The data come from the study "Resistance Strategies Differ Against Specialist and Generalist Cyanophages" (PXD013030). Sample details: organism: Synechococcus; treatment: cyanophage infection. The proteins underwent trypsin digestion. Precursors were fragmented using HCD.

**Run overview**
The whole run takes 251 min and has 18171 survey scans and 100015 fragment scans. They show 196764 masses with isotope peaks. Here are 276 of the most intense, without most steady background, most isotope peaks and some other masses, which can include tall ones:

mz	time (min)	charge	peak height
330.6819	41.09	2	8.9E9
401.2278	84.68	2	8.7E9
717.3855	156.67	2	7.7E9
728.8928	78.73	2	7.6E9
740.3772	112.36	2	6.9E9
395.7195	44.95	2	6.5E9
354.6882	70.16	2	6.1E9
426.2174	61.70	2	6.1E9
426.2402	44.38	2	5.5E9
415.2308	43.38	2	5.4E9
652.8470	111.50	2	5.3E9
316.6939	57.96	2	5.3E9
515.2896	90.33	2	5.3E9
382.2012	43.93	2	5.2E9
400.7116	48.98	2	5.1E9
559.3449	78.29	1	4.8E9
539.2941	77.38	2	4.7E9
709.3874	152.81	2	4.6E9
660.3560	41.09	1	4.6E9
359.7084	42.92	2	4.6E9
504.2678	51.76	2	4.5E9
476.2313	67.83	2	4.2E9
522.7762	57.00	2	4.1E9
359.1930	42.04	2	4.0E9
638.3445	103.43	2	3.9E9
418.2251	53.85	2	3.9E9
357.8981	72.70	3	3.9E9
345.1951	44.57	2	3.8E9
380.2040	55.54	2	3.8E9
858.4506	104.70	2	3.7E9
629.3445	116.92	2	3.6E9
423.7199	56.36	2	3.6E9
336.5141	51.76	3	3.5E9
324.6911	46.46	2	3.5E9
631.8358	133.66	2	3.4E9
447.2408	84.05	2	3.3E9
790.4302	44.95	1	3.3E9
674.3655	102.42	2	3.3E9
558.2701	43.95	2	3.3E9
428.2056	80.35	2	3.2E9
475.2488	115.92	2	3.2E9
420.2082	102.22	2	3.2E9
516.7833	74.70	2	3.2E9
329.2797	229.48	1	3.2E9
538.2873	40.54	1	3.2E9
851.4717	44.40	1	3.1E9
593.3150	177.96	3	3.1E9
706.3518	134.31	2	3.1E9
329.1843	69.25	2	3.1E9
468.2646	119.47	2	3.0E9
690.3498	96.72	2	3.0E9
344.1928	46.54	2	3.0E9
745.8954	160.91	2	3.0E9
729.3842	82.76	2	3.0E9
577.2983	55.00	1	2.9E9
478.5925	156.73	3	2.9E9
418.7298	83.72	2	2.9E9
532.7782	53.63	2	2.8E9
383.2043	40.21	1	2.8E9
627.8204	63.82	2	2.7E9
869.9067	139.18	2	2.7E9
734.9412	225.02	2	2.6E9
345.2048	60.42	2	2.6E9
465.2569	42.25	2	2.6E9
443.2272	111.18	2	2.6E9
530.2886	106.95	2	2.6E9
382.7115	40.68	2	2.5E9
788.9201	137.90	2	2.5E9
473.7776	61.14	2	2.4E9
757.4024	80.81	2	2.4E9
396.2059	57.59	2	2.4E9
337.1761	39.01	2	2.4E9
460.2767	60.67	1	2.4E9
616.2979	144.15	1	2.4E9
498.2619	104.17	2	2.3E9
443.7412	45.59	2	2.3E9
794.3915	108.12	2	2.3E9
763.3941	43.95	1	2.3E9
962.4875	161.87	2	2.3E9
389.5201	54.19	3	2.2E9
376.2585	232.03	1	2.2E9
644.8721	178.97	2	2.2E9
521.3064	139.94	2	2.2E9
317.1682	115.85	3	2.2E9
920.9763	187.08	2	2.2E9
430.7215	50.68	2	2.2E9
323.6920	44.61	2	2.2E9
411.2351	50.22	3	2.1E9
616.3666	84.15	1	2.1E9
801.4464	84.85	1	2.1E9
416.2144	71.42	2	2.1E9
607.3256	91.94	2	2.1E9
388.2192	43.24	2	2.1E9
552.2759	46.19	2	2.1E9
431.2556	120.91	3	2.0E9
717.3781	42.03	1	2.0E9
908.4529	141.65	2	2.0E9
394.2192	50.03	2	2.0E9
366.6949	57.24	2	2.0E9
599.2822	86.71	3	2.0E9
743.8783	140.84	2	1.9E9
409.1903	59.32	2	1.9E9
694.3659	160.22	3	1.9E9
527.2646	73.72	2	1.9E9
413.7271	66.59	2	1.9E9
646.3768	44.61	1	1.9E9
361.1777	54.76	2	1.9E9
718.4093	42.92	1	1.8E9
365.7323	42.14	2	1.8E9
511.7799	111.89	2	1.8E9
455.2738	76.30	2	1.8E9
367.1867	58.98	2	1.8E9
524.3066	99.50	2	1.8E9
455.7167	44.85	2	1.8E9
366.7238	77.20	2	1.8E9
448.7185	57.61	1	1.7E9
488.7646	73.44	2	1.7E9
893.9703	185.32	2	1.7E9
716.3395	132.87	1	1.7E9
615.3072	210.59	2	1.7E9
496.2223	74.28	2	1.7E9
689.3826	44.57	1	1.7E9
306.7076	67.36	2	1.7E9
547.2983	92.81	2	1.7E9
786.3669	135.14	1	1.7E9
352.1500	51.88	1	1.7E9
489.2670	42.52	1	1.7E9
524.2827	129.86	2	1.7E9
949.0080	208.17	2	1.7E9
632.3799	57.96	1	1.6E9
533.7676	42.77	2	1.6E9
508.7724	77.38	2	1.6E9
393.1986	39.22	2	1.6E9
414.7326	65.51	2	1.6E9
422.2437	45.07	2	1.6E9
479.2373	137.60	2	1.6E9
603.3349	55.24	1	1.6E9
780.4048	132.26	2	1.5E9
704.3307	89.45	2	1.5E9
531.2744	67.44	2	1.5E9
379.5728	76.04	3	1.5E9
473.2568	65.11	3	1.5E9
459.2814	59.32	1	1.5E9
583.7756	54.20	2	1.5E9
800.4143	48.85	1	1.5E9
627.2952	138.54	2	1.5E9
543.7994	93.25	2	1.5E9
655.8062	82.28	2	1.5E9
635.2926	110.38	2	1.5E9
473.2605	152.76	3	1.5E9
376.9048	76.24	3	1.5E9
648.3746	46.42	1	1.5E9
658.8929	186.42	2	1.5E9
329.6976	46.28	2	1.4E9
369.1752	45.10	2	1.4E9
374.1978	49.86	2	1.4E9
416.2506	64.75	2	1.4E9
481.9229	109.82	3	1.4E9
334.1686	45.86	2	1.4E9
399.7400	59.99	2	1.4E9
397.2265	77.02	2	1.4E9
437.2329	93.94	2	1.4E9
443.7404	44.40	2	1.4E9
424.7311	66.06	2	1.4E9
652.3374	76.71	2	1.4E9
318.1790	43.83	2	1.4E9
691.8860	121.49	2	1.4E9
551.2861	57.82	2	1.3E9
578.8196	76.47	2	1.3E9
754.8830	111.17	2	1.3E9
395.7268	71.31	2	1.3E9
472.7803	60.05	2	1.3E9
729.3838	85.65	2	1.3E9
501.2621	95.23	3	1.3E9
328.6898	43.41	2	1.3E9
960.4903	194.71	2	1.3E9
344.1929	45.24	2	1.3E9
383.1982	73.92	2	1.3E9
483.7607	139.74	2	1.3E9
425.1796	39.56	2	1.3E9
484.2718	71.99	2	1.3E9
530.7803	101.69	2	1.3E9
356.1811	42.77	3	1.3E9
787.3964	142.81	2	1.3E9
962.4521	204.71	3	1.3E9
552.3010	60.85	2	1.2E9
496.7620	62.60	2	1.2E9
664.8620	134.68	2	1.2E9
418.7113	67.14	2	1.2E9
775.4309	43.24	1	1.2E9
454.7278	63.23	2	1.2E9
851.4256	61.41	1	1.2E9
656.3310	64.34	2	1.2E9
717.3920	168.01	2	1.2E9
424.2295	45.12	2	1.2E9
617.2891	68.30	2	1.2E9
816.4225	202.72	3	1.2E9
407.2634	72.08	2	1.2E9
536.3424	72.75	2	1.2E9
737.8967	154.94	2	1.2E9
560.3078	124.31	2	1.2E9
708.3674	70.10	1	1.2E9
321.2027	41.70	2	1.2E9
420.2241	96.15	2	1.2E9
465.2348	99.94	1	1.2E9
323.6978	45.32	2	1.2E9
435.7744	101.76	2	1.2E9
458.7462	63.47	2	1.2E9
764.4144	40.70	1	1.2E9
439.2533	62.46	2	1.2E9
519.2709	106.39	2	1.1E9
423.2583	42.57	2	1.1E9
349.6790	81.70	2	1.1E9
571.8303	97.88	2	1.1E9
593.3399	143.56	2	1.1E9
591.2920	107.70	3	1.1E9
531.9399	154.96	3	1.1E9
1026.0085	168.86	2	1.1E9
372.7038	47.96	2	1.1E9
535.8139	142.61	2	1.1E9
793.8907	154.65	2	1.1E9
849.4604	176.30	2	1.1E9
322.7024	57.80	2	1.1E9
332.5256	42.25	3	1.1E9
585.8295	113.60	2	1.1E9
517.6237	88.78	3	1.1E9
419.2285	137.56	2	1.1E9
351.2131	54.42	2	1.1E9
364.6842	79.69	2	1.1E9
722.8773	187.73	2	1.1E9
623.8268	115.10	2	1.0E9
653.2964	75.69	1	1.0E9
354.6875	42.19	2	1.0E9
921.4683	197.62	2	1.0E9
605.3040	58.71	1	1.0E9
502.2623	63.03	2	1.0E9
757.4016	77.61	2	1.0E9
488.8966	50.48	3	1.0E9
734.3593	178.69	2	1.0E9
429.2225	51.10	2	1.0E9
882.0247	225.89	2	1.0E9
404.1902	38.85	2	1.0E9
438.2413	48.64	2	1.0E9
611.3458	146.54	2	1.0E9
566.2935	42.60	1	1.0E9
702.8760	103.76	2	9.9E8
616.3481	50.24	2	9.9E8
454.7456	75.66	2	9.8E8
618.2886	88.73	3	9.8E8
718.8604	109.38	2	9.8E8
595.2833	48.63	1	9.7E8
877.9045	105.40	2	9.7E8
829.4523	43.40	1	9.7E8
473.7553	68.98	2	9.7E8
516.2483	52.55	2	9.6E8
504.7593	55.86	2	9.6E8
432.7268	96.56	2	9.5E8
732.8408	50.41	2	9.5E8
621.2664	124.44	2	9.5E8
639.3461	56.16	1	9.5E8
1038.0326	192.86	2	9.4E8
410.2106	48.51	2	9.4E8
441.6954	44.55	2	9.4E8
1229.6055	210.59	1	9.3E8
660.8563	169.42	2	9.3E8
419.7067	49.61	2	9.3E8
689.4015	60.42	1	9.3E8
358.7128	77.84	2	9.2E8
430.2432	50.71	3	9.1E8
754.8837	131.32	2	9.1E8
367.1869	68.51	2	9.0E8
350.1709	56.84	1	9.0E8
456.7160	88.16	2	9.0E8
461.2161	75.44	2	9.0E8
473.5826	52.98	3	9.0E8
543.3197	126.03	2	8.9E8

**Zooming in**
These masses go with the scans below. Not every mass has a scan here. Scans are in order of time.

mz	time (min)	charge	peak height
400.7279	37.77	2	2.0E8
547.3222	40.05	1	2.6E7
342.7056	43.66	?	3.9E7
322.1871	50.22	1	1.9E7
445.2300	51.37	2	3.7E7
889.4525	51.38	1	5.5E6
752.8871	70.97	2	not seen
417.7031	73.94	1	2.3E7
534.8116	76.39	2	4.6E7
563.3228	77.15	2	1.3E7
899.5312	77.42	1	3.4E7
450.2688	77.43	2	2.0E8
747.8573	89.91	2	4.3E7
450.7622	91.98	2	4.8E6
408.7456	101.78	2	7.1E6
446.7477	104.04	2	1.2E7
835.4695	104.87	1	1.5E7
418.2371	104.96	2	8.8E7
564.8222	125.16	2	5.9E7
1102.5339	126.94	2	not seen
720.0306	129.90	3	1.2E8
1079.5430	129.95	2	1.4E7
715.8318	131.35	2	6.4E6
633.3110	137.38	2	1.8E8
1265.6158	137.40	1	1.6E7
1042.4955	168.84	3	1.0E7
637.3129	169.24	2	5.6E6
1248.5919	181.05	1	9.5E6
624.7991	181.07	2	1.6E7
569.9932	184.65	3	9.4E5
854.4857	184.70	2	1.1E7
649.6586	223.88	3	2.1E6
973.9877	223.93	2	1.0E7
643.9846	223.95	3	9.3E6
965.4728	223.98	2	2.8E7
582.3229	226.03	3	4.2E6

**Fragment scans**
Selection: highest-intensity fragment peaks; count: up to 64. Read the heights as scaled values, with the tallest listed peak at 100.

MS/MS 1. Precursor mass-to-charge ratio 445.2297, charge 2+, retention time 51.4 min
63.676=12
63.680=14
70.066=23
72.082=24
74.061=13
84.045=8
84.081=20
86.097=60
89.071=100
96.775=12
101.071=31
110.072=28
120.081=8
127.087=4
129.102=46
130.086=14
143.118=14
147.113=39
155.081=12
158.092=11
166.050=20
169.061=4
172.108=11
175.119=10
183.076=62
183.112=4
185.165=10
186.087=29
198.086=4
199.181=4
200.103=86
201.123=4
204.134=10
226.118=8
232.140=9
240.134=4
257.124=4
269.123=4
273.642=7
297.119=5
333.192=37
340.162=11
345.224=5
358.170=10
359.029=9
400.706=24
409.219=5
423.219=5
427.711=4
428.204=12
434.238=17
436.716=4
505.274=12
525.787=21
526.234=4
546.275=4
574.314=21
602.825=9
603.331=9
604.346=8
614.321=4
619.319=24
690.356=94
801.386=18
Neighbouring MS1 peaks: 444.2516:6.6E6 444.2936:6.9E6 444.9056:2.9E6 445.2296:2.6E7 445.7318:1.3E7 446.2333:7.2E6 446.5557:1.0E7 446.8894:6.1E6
Suggested sequence: AQANATWK - firm, 99%
Annotation:
* 147.113 = y1
* 333.192 = y2
* 434.238 = y3
* 505.274 = y4
* 619.319 = y5
* 690.356 = y6
* 200.103 = b2
* 129.102 = y1-H2O
* 130.086 = y1-NH3
* 801.386 = y7-NH3
* 400.706 = y7-H2O(2+)
* 183.076 = b2-NH3
* 172.108 = a2
* 436.716 = prec-NH3(2+)
* 257.124 = internal-ANA
* 358.170 = internal-ANAT
* 74.061 = immonium T
* 84.045 = immonium Q-NH3
* 84.081 = immonium K-NH3
* 101.071 = immonium Q

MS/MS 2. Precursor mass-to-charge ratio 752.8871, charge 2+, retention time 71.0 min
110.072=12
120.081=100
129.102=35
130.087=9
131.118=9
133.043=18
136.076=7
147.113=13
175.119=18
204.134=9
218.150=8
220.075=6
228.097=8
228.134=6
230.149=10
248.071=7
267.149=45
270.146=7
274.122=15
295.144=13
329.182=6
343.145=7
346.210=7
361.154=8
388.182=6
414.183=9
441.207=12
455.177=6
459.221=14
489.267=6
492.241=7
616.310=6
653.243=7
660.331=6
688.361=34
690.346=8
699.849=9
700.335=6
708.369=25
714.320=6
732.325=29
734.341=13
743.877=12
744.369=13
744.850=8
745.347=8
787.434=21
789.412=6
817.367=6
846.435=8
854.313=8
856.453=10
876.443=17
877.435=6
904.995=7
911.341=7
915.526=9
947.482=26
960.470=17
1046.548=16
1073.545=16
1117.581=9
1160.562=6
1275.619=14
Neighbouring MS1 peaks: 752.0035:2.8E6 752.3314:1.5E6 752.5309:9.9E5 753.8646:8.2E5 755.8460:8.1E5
Suggested sequence: SSAAAAVASTPVSSNGK - firm, 99%
Annotation:
* 147.113 = y1
* 204.134 = y2
* 492.241 = y5
* 688.361 = y7
* 789.412 = y8
* 876.443 = y9
* 947.482 = y10
* 1046.548 = y11
* 1117.581 = y12
* 388.182 = b5
* 459.221 = b6
* 129.102 = y1-H2O
* 130.087 = y1-NH3
* 228.097 = b3-H2O
* 441.207 = b6-H2O
* 743.877 = prec-H2O(2+)
* 744.369 = prec-NH3(2+)
* 329.182 = internal-AVAS

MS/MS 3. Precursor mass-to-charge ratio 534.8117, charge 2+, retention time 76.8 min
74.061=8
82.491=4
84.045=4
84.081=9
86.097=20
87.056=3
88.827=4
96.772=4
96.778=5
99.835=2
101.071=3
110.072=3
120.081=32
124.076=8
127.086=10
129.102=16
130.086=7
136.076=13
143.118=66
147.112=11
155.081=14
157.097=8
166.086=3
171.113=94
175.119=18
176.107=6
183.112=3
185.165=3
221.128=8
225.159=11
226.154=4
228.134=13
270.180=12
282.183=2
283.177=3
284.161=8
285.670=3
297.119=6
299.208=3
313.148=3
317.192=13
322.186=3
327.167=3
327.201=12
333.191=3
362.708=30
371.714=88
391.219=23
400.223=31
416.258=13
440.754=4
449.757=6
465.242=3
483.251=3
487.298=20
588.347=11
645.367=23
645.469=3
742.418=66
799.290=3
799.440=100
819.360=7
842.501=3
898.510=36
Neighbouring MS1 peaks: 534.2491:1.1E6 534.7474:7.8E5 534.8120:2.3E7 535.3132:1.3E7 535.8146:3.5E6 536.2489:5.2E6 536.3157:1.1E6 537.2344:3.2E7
Suggested sequence: AVVGPGTAVAAR - firm, 99%
Annotation:
* 175.119 = y1
* 317.192 = y3
* 416.258 = y4
* 487.298 = y5
* 588.347 = y6
* 645.367 = y7
* 742.418 = y8
* 371.714 = y8(2+)
* 799.440 = y9
* 400.223 = y9(2+)
* 898.510 = y10
* 449.757 = y10(2+)
* 171.113 = b2
* 270.180 = b3
* 327.201 = b4
* 285.670 = y6-H2O(2+)
* 362.708 = y8-H2O(2+)
* 391.219 = y9-H2O(2+)
* 440.754 = y10-H2O(2+)
* 143.118 = a2
* 299.208 = a4
* 127.086 = internal-GP-CO
* 129.102 = internal-VG-CO
* 155.081 = internal-GP
* 157.097 = internal-VG
* 313.148 = internal-GPGT
* 327.167 = internal-PGTA
* 74.061 = immonium T

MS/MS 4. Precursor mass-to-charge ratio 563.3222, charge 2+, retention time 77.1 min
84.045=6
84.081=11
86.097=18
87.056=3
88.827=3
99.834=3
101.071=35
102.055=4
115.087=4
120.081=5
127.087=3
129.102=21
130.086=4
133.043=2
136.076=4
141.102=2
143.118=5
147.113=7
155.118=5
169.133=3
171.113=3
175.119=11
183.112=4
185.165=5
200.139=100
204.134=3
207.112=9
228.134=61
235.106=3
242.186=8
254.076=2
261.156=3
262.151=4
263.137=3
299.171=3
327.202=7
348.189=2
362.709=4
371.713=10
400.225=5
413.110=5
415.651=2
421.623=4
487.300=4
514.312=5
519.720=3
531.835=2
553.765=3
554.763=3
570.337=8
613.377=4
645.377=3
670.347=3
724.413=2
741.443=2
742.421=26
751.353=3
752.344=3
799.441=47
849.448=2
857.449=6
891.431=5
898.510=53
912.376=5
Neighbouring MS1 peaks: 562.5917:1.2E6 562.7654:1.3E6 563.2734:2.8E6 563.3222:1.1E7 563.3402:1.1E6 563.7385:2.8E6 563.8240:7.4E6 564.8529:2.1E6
Against scan 3, the neutral mass is about 57.02 Da heavier. The peaks in common include scan 3's y1, y5, y8, y8(2+), y9, y9(2+) and y10. Moved by the same mass: that scan's b2 to 228.134, b3 to 327.202.
Suggested sequence: [Carbamidomethyl]-AVVGPGTAVAAR - fair, 65%
Annotation:
* 175.119 = y1
* 487.300 = y5
* 742.421 = y8
* 371.713 = y8(2+)
* 799.441 = y9
* 400.225 = y9(2+)
* 898.510 = y10
* 228.134 = b2
* 327.202 = b3
* 570.337 = y6-H2O
* 724.413 = y8-H2O
* 362.709 = y8-H2O(2+)
* 101.071 = a1
* 200.139 = a2
* 143.118 = internal-AV-CO
* 171.113 = internal-AV

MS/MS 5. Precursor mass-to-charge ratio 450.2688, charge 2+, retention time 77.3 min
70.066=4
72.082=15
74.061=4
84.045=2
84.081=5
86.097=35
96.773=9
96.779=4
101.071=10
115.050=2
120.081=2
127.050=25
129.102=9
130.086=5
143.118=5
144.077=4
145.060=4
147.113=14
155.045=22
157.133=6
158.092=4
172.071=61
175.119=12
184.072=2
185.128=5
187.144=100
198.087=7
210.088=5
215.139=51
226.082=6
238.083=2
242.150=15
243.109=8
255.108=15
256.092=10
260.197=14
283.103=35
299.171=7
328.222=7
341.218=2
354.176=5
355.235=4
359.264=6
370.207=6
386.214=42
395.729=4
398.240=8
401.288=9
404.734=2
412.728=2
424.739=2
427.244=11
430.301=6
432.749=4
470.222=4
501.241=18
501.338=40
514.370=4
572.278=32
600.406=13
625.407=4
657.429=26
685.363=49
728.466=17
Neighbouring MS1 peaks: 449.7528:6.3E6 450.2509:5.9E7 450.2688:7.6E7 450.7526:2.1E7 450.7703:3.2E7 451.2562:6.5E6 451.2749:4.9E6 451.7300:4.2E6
Suggested sequence: GNAGVAAVIK - firm, 99%
Annotation:
* 147.113 = y1
* 260.197 = y2
* 359.264 = y3
* 430.301 = y4
* 501.338 = y5
* 600.406 = y6
* 657.429 = y7
* 728.466 = y8
* 172.071 = b2
* 243.109 = b3
* 129.102 = y1-H2O
* 130.086 = y1-NH3
* 155.045 = b2-NH3
* 226.082 = b3-NH3
* 283.103 = b4-NH3
* 144.077 = a2
* 242.150 = internal-VAA
* 299.171 = internal-AGVA
* 341.218 = internal-VAAV
* 355.235 = internal-AAVI
* 72.082 = immonium V
* 84.081 = immonium K-NH3
* 86.097 = immonium L/I
Probable second peptide in the scan: TLLADGPGR (2+), giving y1 175.119, b2 215.139, b3 328.222, y4 386.214, y5 501.241, y6 572.278, y7 685.363

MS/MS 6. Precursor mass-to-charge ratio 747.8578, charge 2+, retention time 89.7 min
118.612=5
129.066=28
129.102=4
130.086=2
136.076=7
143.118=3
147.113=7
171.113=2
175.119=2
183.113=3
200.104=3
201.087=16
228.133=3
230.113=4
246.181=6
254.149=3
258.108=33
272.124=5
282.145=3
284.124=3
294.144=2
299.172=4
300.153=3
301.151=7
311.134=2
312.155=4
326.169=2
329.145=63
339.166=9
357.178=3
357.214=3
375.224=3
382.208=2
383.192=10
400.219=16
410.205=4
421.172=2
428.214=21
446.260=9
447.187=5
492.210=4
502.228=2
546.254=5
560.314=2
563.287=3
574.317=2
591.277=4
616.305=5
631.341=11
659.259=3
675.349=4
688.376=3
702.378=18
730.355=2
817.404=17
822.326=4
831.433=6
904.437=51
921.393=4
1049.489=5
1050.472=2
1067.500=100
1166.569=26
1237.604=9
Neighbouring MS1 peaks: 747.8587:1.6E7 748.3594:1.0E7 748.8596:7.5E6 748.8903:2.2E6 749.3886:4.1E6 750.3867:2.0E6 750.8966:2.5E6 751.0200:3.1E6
Suggested sequence: GAEAVYSDAGQAEVK - firm, 99%
Annotation:
* 147.113 = y1
* 246.181 = y2
* 375.224 = y3
* 446.260 = y4
* 574.317 = y5
* 631.341 = y6
* 702.378 = y7
* 817.404 = y8
* 904.437 = y9
* 1067.500 = y10
* 1166.569 = y11
* 1237.604 = y12
* 129.066 = b2
* 258.108 = b3
* 329.145 = b4
* 428.214 = b5
* 591.277 = b6
* 921.393 = b10
* 129.102 = y1-H2O
* 130.086 = y1-NH3
* 357.214 = y3-H2O
* 1049.489 = y10-H2O
* 1050.472 = y10-NH3
* 311.134 = b4-H2O
* 410.205 = b5-H2O
* 230.113 = a3
* 301.151 = a4
* 400.219 = a5
* 143.118 = internal-AV-CO
* 171.113 = internal-AV
* 200.104 = internal-QA
* 201.087 = internal-AE
* 272.124 = internal-AEA
* 282.145 = internal-EAV-H2O
* 300.153 = internal-EAV
* 136.076 = immonium Y

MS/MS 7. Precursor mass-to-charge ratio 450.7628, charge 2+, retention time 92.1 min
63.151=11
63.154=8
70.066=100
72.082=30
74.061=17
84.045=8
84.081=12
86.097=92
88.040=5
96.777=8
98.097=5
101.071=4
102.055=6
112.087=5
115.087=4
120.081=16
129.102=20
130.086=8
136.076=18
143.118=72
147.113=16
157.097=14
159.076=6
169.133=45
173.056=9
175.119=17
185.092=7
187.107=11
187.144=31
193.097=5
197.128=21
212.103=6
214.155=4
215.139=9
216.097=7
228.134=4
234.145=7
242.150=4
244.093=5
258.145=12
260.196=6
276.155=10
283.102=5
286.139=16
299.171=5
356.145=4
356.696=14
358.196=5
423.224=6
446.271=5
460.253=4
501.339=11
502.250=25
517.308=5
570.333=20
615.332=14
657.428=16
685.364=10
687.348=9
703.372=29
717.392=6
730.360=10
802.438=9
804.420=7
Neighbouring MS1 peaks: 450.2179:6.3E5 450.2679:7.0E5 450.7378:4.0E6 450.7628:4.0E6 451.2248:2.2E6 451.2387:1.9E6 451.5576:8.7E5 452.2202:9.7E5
Relative to scan 5, this peptide measures about 0.99 Da heavier. The peaks in common include that scan's y1, y2, y5 and y7. Shifted by that mass: scan 5's b2 to 173.056, b3 to 244.093.
Suggested sequence: GN[Deamidated]AGVAAVIK - fair, 70%
Annotation:
* 147.113 = y1
* 260.196 = y2
* 501.339 = y5
* 657.428 = y7
* 173.056 = b2
* 244.093 = b3
* 129.102 = y1-H2O
* 130.086 = y1-NH3
* 283.102 = b4-H2O
* 216.097 = a3
* 228.134 = internal-AGV
* 242.150 = internal-VAA
* 299.171 = internal-AGVA
* 72.082 = immonium V
* 84.081 = immonium K-NH3
* 86.097 = immonium L/I

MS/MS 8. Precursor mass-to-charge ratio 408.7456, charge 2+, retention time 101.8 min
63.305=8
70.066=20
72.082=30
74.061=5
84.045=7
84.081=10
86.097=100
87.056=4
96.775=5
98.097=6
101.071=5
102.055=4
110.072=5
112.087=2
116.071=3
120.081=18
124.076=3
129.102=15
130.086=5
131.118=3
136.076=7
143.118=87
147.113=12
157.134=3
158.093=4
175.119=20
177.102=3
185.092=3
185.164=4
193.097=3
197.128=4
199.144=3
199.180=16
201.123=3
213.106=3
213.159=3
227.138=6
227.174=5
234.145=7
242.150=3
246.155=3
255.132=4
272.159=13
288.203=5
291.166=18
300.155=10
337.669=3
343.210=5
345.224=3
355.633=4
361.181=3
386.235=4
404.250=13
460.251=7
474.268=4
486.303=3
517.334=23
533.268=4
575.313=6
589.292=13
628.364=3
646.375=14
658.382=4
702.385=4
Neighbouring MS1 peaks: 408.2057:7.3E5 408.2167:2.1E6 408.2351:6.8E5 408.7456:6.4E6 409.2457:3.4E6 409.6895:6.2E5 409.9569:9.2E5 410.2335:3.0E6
Suggested sequence: [Carbamidomethyl]-LELLGSK - good, 85%
Annotation:
* 147.113 = y1
* 234.145 = y2
* 291.166 = y3
* 404.250 = y4
* 517.334 = y5
* 646.375 = y6
* 300.155 = b2
* 129.102 = y1-H2O
* 130.086 = y1-NH3
* 386.235 = y4-H2O
* 628.364 = y6-H2O
* 143.118 = a1
* 272.159 = a2
* 199.180 = internal-LL-CO
* 227.174 = internal-LL
* 84.045 = immonium E-H2O
* 84.081 = immonium K-NH3
* 86.097 = immonium L/I
* 102.055 = immonium E

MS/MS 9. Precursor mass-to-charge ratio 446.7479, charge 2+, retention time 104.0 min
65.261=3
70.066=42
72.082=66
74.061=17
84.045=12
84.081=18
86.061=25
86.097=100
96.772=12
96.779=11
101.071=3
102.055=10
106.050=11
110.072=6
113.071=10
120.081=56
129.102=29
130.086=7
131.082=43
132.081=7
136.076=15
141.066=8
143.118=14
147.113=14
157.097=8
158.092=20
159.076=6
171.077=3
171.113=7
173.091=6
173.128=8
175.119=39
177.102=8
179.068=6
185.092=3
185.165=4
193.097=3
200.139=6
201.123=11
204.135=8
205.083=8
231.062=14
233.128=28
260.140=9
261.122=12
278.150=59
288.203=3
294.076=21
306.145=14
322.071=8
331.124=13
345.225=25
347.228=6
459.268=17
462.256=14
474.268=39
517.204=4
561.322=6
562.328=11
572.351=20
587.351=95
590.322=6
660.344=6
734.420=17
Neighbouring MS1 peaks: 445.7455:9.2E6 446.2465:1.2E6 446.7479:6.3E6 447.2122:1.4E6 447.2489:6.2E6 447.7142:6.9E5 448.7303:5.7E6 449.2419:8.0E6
Suggested sequence: [Carbamidomethyl]-TFLEVAR - fair, 75%
Annotation:
* 175.119 = y1
* 345.225 = y3
* 474.268 = y4
* 587.351 = y5
* 734.420 = y6
* 159.076 = b1
* 306.145 = b2
* 158.092 = y1-NH3
* 131.082 = a1
* 278.150 = a2
* 143.118 = internal-VA-CO
* 171.113 = internal-VA
* 72.082 = immonium V
* 74.061 = immonium T
* 84.045 = immonium E-H2O
* 86.097 = immonium L/I
* 102.055 = immonium E
* 120.081 = immonium F

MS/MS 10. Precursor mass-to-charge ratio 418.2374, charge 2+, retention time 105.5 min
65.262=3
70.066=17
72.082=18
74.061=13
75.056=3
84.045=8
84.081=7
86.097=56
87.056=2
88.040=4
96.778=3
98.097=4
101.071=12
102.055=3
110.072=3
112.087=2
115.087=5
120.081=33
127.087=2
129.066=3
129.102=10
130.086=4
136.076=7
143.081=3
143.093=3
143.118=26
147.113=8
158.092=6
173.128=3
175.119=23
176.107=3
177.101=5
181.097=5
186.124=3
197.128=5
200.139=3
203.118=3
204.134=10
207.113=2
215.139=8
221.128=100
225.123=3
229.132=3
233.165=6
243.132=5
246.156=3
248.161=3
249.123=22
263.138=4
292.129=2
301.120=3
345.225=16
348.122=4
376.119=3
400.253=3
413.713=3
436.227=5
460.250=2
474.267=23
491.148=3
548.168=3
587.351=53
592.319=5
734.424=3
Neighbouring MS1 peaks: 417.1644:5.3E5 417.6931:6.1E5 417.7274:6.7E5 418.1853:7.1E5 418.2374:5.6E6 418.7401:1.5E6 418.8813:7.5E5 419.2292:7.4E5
Suggested sequence: TFLEVAR - firm, 99%
Annotation:
* 175.119 = y1
* 246.156 = y2
* 345.225 = y3
* 474.267 = y4
* 587.351 = y5
* 734.424 = y6
* 249.123 = b2
* 158.092 = y1-NH3
* 229.132 = y2-NH3
* 74.061 = a1
* 221.128 = a2
* 215.139 = internal-LE-CO
* 225.123 = internal-LE-H2O
* 243.132 = internal-LE
* 72.082 = immonium V
* 84.045 = immonium E-H2O
* 86.097 = immonium L/I
* 102.055 = immonium E
* 112.087 = immonium R-NH3
* 120.081 = immonium F

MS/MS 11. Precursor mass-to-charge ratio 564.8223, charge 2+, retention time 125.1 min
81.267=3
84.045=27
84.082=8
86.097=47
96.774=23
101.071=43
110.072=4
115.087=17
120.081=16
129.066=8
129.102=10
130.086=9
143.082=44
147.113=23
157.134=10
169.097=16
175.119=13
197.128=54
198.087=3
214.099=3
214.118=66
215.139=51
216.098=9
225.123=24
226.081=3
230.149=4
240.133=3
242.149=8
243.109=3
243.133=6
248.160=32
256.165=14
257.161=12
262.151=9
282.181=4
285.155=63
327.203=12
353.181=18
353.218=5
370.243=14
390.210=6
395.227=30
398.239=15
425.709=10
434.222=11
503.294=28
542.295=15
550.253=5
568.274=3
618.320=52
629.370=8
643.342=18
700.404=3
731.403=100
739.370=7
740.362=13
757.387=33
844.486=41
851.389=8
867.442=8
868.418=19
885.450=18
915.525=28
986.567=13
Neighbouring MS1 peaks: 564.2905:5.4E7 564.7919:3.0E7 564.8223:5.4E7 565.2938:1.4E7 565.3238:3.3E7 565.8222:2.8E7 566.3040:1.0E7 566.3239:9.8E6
Suggested sequence: AAAAILDLQSR - firm, 99%
Annotation:
* 175.119 = y1
* 262.151 = y2
* 390.210 = y3
* 503.294 = y4
* 618.320 = y5
* 731.403 = y6
* 844.486 = y7
* 915.525 = y8
* 986.567 = y9
* 143.082 = b2
* 214.118 = b3
* 285.155 = b4
* 398.239 = b5
* 115.087 = a2
* 257.161 = a4
* 370.243 = a5
* 198.087 = internal-QS-H2O
* 216.098 = internal-QS
* 242.149 = internal-LQ
* 256.165 = internal-AAI
* 327.203 = internal-AAAI
* 84.045 = immonium Q-NH3
* 86.097 = immonium L/I
* 101.071 = immonium Q
Probable second peptide in the scan: ELQNTFFTK (2+), giving y1 147.113, b2 243.133, y2 248.160, y3 395.227, y4 542.295, y5 643.342, y6 757.387, y7 885.450

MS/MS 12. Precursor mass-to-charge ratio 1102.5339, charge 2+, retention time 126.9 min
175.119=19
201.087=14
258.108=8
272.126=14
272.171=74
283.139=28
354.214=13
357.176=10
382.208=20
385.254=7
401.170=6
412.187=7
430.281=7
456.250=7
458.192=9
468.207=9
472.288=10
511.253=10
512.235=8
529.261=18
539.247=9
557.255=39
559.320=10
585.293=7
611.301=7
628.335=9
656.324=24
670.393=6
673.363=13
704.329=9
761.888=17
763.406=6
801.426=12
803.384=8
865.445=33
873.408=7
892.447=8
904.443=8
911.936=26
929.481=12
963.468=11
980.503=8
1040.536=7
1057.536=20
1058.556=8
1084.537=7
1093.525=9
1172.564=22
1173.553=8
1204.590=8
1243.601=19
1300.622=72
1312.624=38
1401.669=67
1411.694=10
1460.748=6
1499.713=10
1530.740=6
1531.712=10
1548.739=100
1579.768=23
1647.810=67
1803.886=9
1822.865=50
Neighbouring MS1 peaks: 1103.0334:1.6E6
Suggested sequence: AEAEGVVFTGADQQQNSSIPR - firm, 99%
Annotation:
* 175.119 = y1
* 272.171 = y2
* 385.254 = y3
* 472.288 = y4
* 559.320 = y5
* 673.363 = y6
* 801.426 = y7
* 929.481 = y8
* 1057.536 = y9
* 1172.564 = y10
* 1243.601 = y11
* 1300.622 = y12
* 1401.669 = y13
* 1548.739 = y14
* 1647.810 = y15
* 1803.886 = y17
* 201.087 = b2
* 272.126 = b3
* 401.170 = b4
* 458.192 = b5
* 557.255 = b6
* 656.324 = b7
* 803.384 = b8
* 904.443 = b9
* 1531.712 = b15
* 1530.740 = y14-H2O
* 539.247 = b6-H2O
* 529.261 = a6
* 1093.525 = prec-H2O(2+)
* 258.108 = internal-AEG
* 357.176 = internal-AEGV

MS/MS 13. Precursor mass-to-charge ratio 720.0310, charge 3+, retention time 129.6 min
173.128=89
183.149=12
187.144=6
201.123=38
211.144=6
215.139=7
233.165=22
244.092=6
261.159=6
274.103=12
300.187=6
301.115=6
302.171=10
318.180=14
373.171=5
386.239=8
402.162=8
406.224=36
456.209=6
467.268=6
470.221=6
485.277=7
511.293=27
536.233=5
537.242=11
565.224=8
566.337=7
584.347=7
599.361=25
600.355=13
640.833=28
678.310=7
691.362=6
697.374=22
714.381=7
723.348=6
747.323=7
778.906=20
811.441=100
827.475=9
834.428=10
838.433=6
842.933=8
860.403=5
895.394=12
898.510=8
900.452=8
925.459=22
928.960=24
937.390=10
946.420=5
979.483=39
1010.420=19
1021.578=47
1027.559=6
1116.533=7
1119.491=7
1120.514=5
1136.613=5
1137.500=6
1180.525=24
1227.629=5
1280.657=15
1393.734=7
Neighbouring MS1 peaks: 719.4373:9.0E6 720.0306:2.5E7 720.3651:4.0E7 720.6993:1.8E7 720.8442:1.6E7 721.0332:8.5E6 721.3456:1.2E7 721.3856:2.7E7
Suggested sequence: SLTGDQYLGSDPLPDGRPAAK - firm, 99%
Annotation:
* 386.239 = y4
* 599.361 = y6
* 300.187 = y6(2+)
* 714.381 = y7
* 811.441 = y8
* 406.224 = y8(2+)
* 1021.578 = y10
* 511.293 = y10(2+)
* 1136.613 = y11
* 1280.657 = y13
* 640.833 = y13(2+)
* 1393.734 = y14
* 697.374 = y14(2+)
* 778.906 = y15(2+)
* 842.933 = y16(2+)
* 900.452 = y17(2+)
* 928.960 = y18(2+)
* 979.483 = y19(2+)
* 201.123 = b2
* 302.171 = b3
* 1137.500 = b11
* 834.428 = y16-NH3(2+)
* 456.209 = b5-H2O
* 747.323 = b7-H2O
* 1119.491 = b11-H2O
* 173.128 = a2
* 183.149 = internal-PL-CO
* 187.144 = internal-LT-CO
* 211.144 = internal-PL
* 215.139 = internal-LT
* 244.092 = internal-DQ
* 274.103 = internal-TGD
* 301.115 = internal-GDQ
* 373.171 = internal-LGSD
* 402.162 = internal-TGDQ
Probable second peptide in the scan: FIGLDGDSVTM[Oxidation]NR (2+), giving b2 261.159, b3 318.180, y4 537.242, y6 723.348, y8 895.394, y9 1010.420, y11 1180.525

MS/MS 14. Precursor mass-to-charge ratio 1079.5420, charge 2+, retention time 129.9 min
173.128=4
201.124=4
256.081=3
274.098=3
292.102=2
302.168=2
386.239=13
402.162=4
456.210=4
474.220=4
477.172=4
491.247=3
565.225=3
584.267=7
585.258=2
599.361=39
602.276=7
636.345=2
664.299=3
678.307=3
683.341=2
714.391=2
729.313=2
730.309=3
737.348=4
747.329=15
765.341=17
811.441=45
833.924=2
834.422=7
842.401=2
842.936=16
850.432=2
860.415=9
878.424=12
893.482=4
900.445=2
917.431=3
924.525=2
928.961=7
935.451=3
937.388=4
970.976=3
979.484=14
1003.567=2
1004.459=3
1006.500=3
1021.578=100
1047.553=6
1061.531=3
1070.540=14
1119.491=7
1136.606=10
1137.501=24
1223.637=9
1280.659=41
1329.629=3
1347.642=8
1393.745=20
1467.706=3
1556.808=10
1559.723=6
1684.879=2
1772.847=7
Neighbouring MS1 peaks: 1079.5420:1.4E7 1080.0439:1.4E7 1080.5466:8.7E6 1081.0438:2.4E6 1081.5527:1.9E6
Same neutral mass as scan 13, in a different charge state and at about the same time. Recurring here: scan 13's y10, y11, y13, y14, y16(2+), y17(2+), y18(2+) and y19(2+).
Suggested sequence: SLTGDQYLGSDPLPDGRPAAK - firm, 99%
Annotation:
* 386.239 = y4
* 599.361 = y6
* 714.391 = y7
* 811.441 = y8
* 924.525 = y9
* 1021.578 = y10
* 1136.606 = y11
* 1223.637 = y12
* 1280.659 = y13
* 1393.745 = y14
* 1556.808 = y15
* 1684.879 = y16
* 842.936 = y16(2+)
* 900.445 = y17(2+)
* 928.961 = y18(2+)
* 979.484 = y19(2+)
* 201.124 = b2
* 302.168 = b3
* 474.220 = b5
* 602.276 = b6
* 765.341 = b7
* 878.424 = b8
* 935.451 = b9
* 1137.501 = b11
* 1347.642 = b13
* 1559.723 = b15
* 1772.847 = b17
* 970.976 = b19(2+)
* 1003.567 = y10-H2O
* 833.924 = y16-H2O(2+)
* 834.422 = y16-NH3(2+)
* 456.210 = b5-H2O
* 584.267 = b6-H2O
* 747.329 = b7-H2O
* 860.415 = b8-H2O
* 917.431 = b9-H2O
* 1004.459 = b10-H2O
* 1119.491 = b11-H2O
* 1329.629 = b13-H2O
* 173.128 = a2
* 737.348 = a7
* 850.432 = a8
* 1070.540 = prec-H2O(2+)
* 402.162 = internal-TGDQ
* 636.345 = internal-PLPDGR

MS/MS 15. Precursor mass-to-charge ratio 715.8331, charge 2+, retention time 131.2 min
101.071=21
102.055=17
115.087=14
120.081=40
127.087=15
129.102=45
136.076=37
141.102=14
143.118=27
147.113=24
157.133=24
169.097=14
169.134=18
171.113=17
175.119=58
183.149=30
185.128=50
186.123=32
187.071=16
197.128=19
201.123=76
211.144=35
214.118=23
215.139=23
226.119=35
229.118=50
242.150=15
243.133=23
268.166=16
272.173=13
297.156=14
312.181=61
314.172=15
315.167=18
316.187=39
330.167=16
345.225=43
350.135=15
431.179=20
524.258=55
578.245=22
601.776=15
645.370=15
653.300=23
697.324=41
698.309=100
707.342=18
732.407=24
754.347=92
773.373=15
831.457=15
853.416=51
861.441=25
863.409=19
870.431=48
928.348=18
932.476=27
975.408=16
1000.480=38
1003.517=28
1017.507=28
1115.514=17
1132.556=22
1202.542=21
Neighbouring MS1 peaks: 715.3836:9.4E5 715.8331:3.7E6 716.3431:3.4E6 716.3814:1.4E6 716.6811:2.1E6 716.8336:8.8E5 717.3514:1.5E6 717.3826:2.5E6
Suggested sequence: DLSDFVTEPDHR - firm, 99%
Annotation:
* 175.119 = y1
* 312.181 = y2
* 524.258 = y4
* 653.300 = y5
* 754.347 = y6
* 853.416 = y7
* 1000.480 = y8
* 1115.514 = y9
* 1202.542 = y10
* 601.776 = y10(2+)
* 229.118 = b2
* 431.179 = b4
* 578.245 = b5
* 201.123 = a2
* 330.167 = internal-VTE
* 350.135 = internal-SDF
* 102.055 = immonium E
* 120.081 = immonium F

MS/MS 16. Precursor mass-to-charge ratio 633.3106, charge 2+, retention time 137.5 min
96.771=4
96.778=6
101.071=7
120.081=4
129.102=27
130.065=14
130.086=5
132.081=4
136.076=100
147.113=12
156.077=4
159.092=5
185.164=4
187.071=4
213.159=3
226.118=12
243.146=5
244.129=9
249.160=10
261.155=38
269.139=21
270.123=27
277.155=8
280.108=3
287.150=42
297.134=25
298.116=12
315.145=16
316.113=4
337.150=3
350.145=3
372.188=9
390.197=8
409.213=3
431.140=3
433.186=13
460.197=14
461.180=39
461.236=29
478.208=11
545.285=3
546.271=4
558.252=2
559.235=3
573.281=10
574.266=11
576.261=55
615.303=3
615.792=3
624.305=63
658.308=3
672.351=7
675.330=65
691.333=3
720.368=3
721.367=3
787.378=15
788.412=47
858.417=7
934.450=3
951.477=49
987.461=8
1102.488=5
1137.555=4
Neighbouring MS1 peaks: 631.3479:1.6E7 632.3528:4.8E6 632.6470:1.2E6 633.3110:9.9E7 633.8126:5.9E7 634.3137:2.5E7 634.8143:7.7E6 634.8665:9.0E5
Suggested sequence: QWYLVDAENK - firm, 99%
Annotation:
* 147.113 = y1
* 261.155 = y2
* 390.197 = y3
* 461.236 = y4
* 576.261 = y5
* 675.330 = y6
* 788.412 = y7
* 951.477 = y8
* 1137.555 = y9
* 315.145 = b2
* 478.208 = b3
* 129.102 = y1-H2O
* 130.086 = y1-NH3
* 243.146 = y2-H2O
* 244.129 = y2-NH3
* 372.188 = y3-H2O
* 558.252 = y5-H2O
* 559.235 = y5-NH3
* 658.308 = y6-NH3
* 934.450 = y8-NH3
* 297.134 = b2-H2O
* 298.116 = b2-NH3
* 460.197 = b3-H2O
* 461.180 = b3-NH3
* 573.281 = b4-H2O
* 574.266 = b4-NH3
* 672.351 = b5-H2O
* 787.378 = b6-H2O
* 858.417 = b7-H2O
* 987.461 = b8-H2O
* 1102.488 = b9-NH3
* 101.071 = a1
* 287.150 = a2
* 624.305 = prec-H2O(2+)
* 185.164 = internal-LV-CO
* 187.071 = internal-DA
* 213.159 = internal-LV
* 249.160 = internal-YL-CO
* 277.155 = internal-YL
* 316.113 = internal-DAE
* 136.076 = immonium Y
* 159.092 = immonium W

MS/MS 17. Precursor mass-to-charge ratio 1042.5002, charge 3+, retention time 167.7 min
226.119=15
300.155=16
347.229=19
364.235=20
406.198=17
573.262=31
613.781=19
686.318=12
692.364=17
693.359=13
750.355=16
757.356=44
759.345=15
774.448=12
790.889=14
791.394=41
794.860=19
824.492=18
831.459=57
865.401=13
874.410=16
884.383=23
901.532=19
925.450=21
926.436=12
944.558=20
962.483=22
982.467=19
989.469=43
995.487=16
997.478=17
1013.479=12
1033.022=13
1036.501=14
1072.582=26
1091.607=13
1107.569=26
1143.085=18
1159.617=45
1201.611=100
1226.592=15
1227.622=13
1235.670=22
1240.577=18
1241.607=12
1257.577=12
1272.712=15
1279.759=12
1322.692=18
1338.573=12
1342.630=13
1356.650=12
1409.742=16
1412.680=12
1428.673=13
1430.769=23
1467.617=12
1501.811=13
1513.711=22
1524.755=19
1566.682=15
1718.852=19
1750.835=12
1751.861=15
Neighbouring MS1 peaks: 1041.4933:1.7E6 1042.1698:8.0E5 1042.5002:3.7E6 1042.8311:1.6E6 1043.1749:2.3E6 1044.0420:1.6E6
Suggested sequence: AAGAGGGTTAK[Carbamidomethyl]DELGNAITATGWLSSHPEGDR - speculative, 15%; or AAGAGGGTTAKDE[Carbamidomethyl]LGNAITATGWLSSHPEGDR - speculative, 10%; or AAGAGGGTTAKD[Carbamidomethyl]ELGNAITATGWLSSHPEGDR - speculative, 10%
Annotation (first sequence):
* 573.262 = y5
* 884.383 = y8
* 997.478 = y9
* 1240.577 = y11
* 1412.680 = y13
* 1513.711 = y14
* 757.356 = y14(2+)
* 1241.607 = y23(2+)
* 1342.630 = y25(2+)
* 1428.673 = b16
* 750.355 = b17(2+)
* 926.436 = y18-NH3(2+)
* 982.467 = y19-H2O(2+)
* 1036.501 = prec-H2O(3+)
* 300.155 = internal-ELG

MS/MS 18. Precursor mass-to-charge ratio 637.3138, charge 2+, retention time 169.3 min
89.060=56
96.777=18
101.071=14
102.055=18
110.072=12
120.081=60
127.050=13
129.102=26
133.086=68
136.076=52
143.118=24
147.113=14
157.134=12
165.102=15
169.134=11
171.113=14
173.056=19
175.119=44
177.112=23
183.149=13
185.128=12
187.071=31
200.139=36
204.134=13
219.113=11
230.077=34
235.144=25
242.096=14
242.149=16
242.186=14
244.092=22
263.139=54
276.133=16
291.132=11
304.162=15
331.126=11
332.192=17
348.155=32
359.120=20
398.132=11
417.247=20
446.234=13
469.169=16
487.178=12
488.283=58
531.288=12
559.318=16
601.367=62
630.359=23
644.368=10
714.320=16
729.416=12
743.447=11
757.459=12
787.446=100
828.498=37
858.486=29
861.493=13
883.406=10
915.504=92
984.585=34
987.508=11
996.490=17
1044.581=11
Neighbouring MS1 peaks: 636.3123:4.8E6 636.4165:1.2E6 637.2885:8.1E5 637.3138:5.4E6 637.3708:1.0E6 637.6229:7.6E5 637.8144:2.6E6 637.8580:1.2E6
Suggested sequence: N[Deamidated]GGEGAWLALER - firm, 99%
Annotation:
* 175.119 = y1
* 304.162 = y2
* 417.247 = y3
* 488.283 = y4
* 601.367 = y5
* 787.446 = y6
* 858.486 = y7
* 915.504 = y8
* 173.056 = b2
* 230.077 = b3
* 359.120 = b4
* 487.178 = b6
* 398.132 = b5-H2O
* 469.169 = b6-H2O
* 331.126 = a4
* 244.092 = internal-GGE
* 102.055 = immonium E

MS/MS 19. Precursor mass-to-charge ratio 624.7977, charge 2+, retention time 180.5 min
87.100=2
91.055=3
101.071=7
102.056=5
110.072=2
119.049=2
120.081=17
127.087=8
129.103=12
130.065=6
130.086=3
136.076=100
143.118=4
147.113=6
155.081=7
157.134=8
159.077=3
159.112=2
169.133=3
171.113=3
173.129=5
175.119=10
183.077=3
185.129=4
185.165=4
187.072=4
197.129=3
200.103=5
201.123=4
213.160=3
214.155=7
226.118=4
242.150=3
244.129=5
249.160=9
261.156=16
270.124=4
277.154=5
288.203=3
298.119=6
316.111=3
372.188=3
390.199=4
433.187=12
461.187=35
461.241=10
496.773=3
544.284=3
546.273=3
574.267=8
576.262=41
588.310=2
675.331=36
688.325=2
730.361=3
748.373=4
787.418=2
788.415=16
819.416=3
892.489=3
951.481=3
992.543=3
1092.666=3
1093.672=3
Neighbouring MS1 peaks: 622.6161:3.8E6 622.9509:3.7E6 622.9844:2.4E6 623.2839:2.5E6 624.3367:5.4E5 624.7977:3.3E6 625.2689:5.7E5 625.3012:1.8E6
Against scan 16, the neutral mass is about 17.03 Da lighter. Recurring here: scan 16's y1, y2, y3, y4, y5, y6, y7 and y8. Shifted by that mass: that scan's b2 to 298.119, b3 to 461.187.
Suggested sequence: [Gln->pyro-Glu]-QWYLVDAENK - firm, 99%
Annotation:
* 147.113 = y1
* 261.156 = y2
* 390.199 = y3
* 461.241 = y4
* 576.262 = y5
* 675.331 = y6
* 788.415 = y7
* 951.481 = y8
* 298.119 = b2
* 461.187 = b3
* 574.267 = b4
* 129.103 = y1-H2O
* 130.086 = y1-NH3
* 244.129 = y2-NH3
* 372.188 = y3-H2O
* 270.124 = a2
* 433.187 = a3
* 546.273 = a4
* 159.077 = internal-DA-CO
* 185.165 = internal-LV-CO
* 187.072 = internal-DA
* 213.160 = internal-LV
* 249.160 = internal-YL-CO
* 277.154 = internal-YL
* 101.071 = immonium Q
* 102.056 = immonium E
* 136.076 = immonium Y

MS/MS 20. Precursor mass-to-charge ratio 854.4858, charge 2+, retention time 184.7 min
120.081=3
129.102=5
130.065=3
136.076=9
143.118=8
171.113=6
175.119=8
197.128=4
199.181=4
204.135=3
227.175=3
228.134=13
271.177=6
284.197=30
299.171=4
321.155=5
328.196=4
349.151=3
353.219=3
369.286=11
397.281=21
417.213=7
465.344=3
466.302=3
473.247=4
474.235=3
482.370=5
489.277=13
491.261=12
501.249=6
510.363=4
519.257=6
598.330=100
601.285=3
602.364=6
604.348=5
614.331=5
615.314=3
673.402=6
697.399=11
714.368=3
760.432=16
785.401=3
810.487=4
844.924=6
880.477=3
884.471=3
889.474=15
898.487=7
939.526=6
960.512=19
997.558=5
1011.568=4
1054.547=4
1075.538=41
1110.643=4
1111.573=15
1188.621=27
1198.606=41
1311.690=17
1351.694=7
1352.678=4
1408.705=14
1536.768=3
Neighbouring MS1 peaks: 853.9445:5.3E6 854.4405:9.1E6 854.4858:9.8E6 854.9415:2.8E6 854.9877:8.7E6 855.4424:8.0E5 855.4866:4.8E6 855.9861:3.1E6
Suggested sequence: IGLLISGDELVPPGTAR - firm, 99%
Annotation:
* 175.119 = y1
* 598.330 = y6
* 697.399 = y7
* 810.487 = y8
* 939.526 = y9
* 1054.547 = y10
* 1111.573 = y11
* 1198.606 = y12
* 1311.690 = y13
* 171.113 = b2
* 284.197 = b3
* 397.281 = b4
* 510.363 = b5
* 898.487 = b9
* 1011.568 = b10
* 1110.643 = b11
* 760.432 = y15-H2O(2+)
* 880.477 = b9-H2O
* 143.118 = a2
* 369.286 = a4
* 482.370 = a5
* 197.128 = internal-VP
* 199.181 = internal-LL-CO
* 227.175 = internal-LL

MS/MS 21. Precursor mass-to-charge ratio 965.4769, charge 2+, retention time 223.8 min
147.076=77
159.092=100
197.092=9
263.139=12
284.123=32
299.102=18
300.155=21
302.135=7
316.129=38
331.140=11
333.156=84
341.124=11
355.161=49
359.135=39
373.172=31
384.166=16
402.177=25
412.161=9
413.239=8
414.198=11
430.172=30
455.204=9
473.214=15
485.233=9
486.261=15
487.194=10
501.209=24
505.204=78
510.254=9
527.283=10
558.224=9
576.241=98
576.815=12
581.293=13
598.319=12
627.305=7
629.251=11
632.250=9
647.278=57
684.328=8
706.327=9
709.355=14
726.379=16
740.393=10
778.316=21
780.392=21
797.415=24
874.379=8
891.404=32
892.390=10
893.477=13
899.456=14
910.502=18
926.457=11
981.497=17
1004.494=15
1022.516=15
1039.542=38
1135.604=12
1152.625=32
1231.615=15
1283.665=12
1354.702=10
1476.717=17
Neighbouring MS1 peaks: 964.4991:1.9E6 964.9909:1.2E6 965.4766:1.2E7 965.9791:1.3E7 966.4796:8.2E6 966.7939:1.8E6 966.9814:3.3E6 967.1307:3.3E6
Suggested sequence: LGELNAQALELMAAN[Deamidated]GWQ - good, 95%
Annotation:
* 147.076 = y1
* 333.156 = y2
* 505.204 = y4
* 576.241 = y5
* 647.278 = y6
* 778.316 = y7
* 891.404 = y8
* 300.155 = b3
* 413.239 = b4
* 527.283 = b5
* 598.319 = b6
* 726.379 = b7
* 797.415 = b8
* 910.502 = b9
* 1039.542 = b10
* 1152.625 = b11
* 1283.665 = b12
* 1354.702 = b13
* 316.129 = y2-NH3
* 487.194 = y4-H2O
* 874.379 = y8-NH3
* 510.254 = b5-NH3
* 581.293 = b6-NH3
* 709.355 = b7-NH3
* 780.392 = b8-NH3
* 893.477 = b9-NH3
* 1022.516 = b10-NH3
* 1135.604 = b11-NH3
* 359.135 = internal-N[Deamidated]GW
* 414.198 = internal-GELN
* 430.172 = internal-AN[Deamidated]GW
* 159.092 = immonium W

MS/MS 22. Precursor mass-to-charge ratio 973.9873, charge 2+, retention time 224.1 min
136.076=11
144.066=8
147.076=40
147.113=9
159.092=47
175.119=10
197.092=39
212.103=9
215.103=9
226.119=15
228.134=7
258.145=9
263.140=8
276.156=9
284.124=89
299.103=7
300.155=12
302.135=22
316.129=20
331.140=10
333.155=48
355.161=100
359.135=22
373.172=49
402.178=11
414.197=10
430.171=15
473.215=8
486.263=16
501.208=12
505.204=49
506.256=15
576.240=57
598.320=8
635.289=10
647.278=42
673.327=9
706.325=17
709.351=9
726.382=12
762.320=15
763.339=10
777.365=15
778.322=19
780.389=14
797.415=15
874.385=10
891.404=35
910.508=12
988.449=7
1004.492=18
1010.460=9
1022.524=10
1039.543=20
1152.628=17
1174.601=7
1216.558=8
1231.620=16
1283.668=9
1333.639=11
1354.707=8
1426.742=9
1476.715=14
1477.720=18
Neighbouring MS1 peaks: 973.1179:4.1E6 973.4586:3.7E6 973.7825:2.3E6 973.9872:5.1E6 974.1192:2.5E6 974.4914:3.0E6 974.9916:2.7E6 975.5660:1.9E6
Suggested sequence: LGELNAQALELM[Oxidation]AAN[Deamidated]GWQ via the M+1 peak - good, 90%
Annotation:
* 147.076 = y1
* 333.155 = y2
* 505.204 = y4
* 576.240 = y5
* 647.278 = y6
* 300.155 = b3
* 598.320 = b6
* 726.382 = b7
* 797.415 = b8
* 910.508 = b9
* 1039.543 = b10
* 1152.628 = b11
* 316.129 = y2-NH3
* 709.351 = b7-NH3
* 780.389 = b8-NH3
* 1022.524 = b10-NH3
* 359.135 = internal-N[Deamidated]GW
* 414.197 = internal-GELN
* 430.171 = internal-AN[Deamidated]GW
* 159.092 = immonium W

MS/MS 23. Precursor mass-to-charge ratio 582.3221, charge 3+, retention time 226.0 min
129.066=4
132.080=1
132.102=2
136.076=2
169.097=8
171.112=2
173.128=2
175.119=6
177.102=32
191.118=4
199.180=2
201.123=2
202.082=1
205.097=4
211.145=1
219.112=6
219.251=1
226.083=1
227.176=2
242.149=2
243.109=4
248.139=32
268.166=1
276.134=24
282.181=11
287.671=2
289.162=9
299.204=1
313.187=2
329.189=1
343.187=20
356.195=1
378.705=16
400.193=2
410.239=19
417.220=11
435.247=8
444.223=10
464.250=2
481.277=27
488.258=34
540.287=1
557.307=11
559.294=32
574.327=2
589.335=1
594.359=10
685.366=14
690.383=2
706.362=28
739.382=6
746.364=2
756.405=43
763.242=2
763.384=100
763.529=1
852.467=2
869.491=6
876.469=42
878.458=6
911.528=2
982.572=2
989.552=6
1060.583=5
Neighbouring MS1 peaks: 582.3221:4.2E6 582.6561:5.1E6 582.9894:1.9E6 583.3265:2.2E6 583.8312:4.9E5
Suggested sequence: [Carbamidomethyl]-FAPALQALLGFAAQGGR - fair, 75%
Annotation:
* 175.119 = y1
* 289.162 = y3
* 417.220 = y4
* 488.258 = y5
* 559.294 = y6
* 706.362 = y7
* 763.384 = y8
* 876.469 = y9
* 989.552 = y10
* 1060.583 = y11
* 205.097 = b1
* 276.134 = b2
* 444.223 = b4
* 557.307 = b5
* 685.366 = b6
* 756.405 = b7
* 869.491 = b8
* 982.572 = b9
* 400.193 = y4-NH3
* 746.364 = y8-NH3
* 739.382 = b7-NH3
* 852.467 = b8-NH3
* 177.102 = a1
* 248.139 = a2
* 169.097 = internal-AP
* 171.112 = internal-LG
* 191.118 = internal-FA-CO
* 199.180 = internal-LL-CO
* 219.112 = internal-FA
* 227.176 = internal-LL
* 242.149 = internal-LQ
* 243.109 = internal-QGG
* 282.181 = internal-PAL
* 313.187 = internal-ALQ
* 410.239 = internal-PALQ
* 481.277 = internal-PALQA
* 594.359 = internal-PALQAL

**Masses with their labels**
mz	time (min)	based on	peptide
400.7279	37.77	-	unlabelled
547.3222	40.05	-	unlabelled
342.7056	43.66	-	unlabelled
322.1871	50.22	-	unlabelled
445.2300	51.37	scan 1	AQANATWK
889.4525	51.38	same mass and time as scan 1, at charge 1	AQANATWK
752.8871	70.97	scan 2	SSAAAAVASTPVSSNGK
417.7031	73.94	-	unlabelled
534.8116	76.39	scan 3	AVVGPGTAVAAR
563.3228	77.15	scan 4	[Carbamidomethyl]-AVVGPGTAVAAR (uncertain)
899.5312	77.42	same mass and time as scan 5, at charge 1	GNAGVAAVIK
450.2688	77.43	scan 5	GNAGVAAVIK
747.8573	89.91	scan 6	GAEAVYSDAGQAEVK
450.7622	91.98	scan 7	GN[Deamidated]AGVAAVIK (uncertain)
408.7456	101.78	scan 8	[Carbamidomethyl]-LELLGSK
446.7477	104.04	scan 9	[Carbamidomethyl]-TFLEVAR (uncertain)
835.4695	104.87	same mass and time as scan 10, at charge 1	TFLEVAR
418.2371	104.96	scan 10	TFLEVAR
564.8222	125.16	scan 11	AAAAILDLQSR
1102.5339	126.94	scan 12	AEAEGVVFTGADQQQNSSIPR
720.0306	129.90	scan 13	SLTGDQYLGSDPLPDGRPAAK
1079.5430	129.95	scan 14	SLTGDQYLGSDPLPDGRPAAK
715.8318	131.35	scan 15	DLSDFVTEPDHR
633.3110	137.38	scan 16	QWYLVDAENK
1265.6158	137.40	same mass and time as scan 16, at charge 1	QWYLVDAENK
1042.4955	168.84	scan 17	AAGAGGGTTAK[Carbamidomethyl]DELGNAITATGWLSSHPEGDR (only a guess)
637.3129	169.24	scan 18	N[Deamidated]GGEGAWLALER
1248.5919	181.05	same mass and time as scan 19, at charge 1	[Gln->pyro-Glu]-QWYLVDAENK
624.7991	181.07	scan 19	[Gln->pyro-Glu]-QWYLVDAENK
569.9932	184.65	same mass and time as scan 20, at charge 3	IGLLISGDELVPPGTAR
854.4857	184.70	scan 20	IGLLISGDELVPPGTAR
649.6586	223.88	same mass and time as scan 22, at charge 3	LGELNAQALELM[Oxidation]AAN[Deamidated]GWQ via the M+1 peak
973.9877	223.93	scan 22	LGELNAQALELM[Oxidation]AAN[Deamidated]GWQ via the M+1 peak
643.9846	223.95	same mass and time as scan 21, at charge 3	LGELNAQALELMAAN[Deamidated]GWQ
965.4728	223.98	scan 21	LGELNAQALELMAAN[Deamidated]GWQ
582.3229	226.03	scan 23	[Carbamidomethyl]-FAPALQALLGFAAQGGR (uncertain)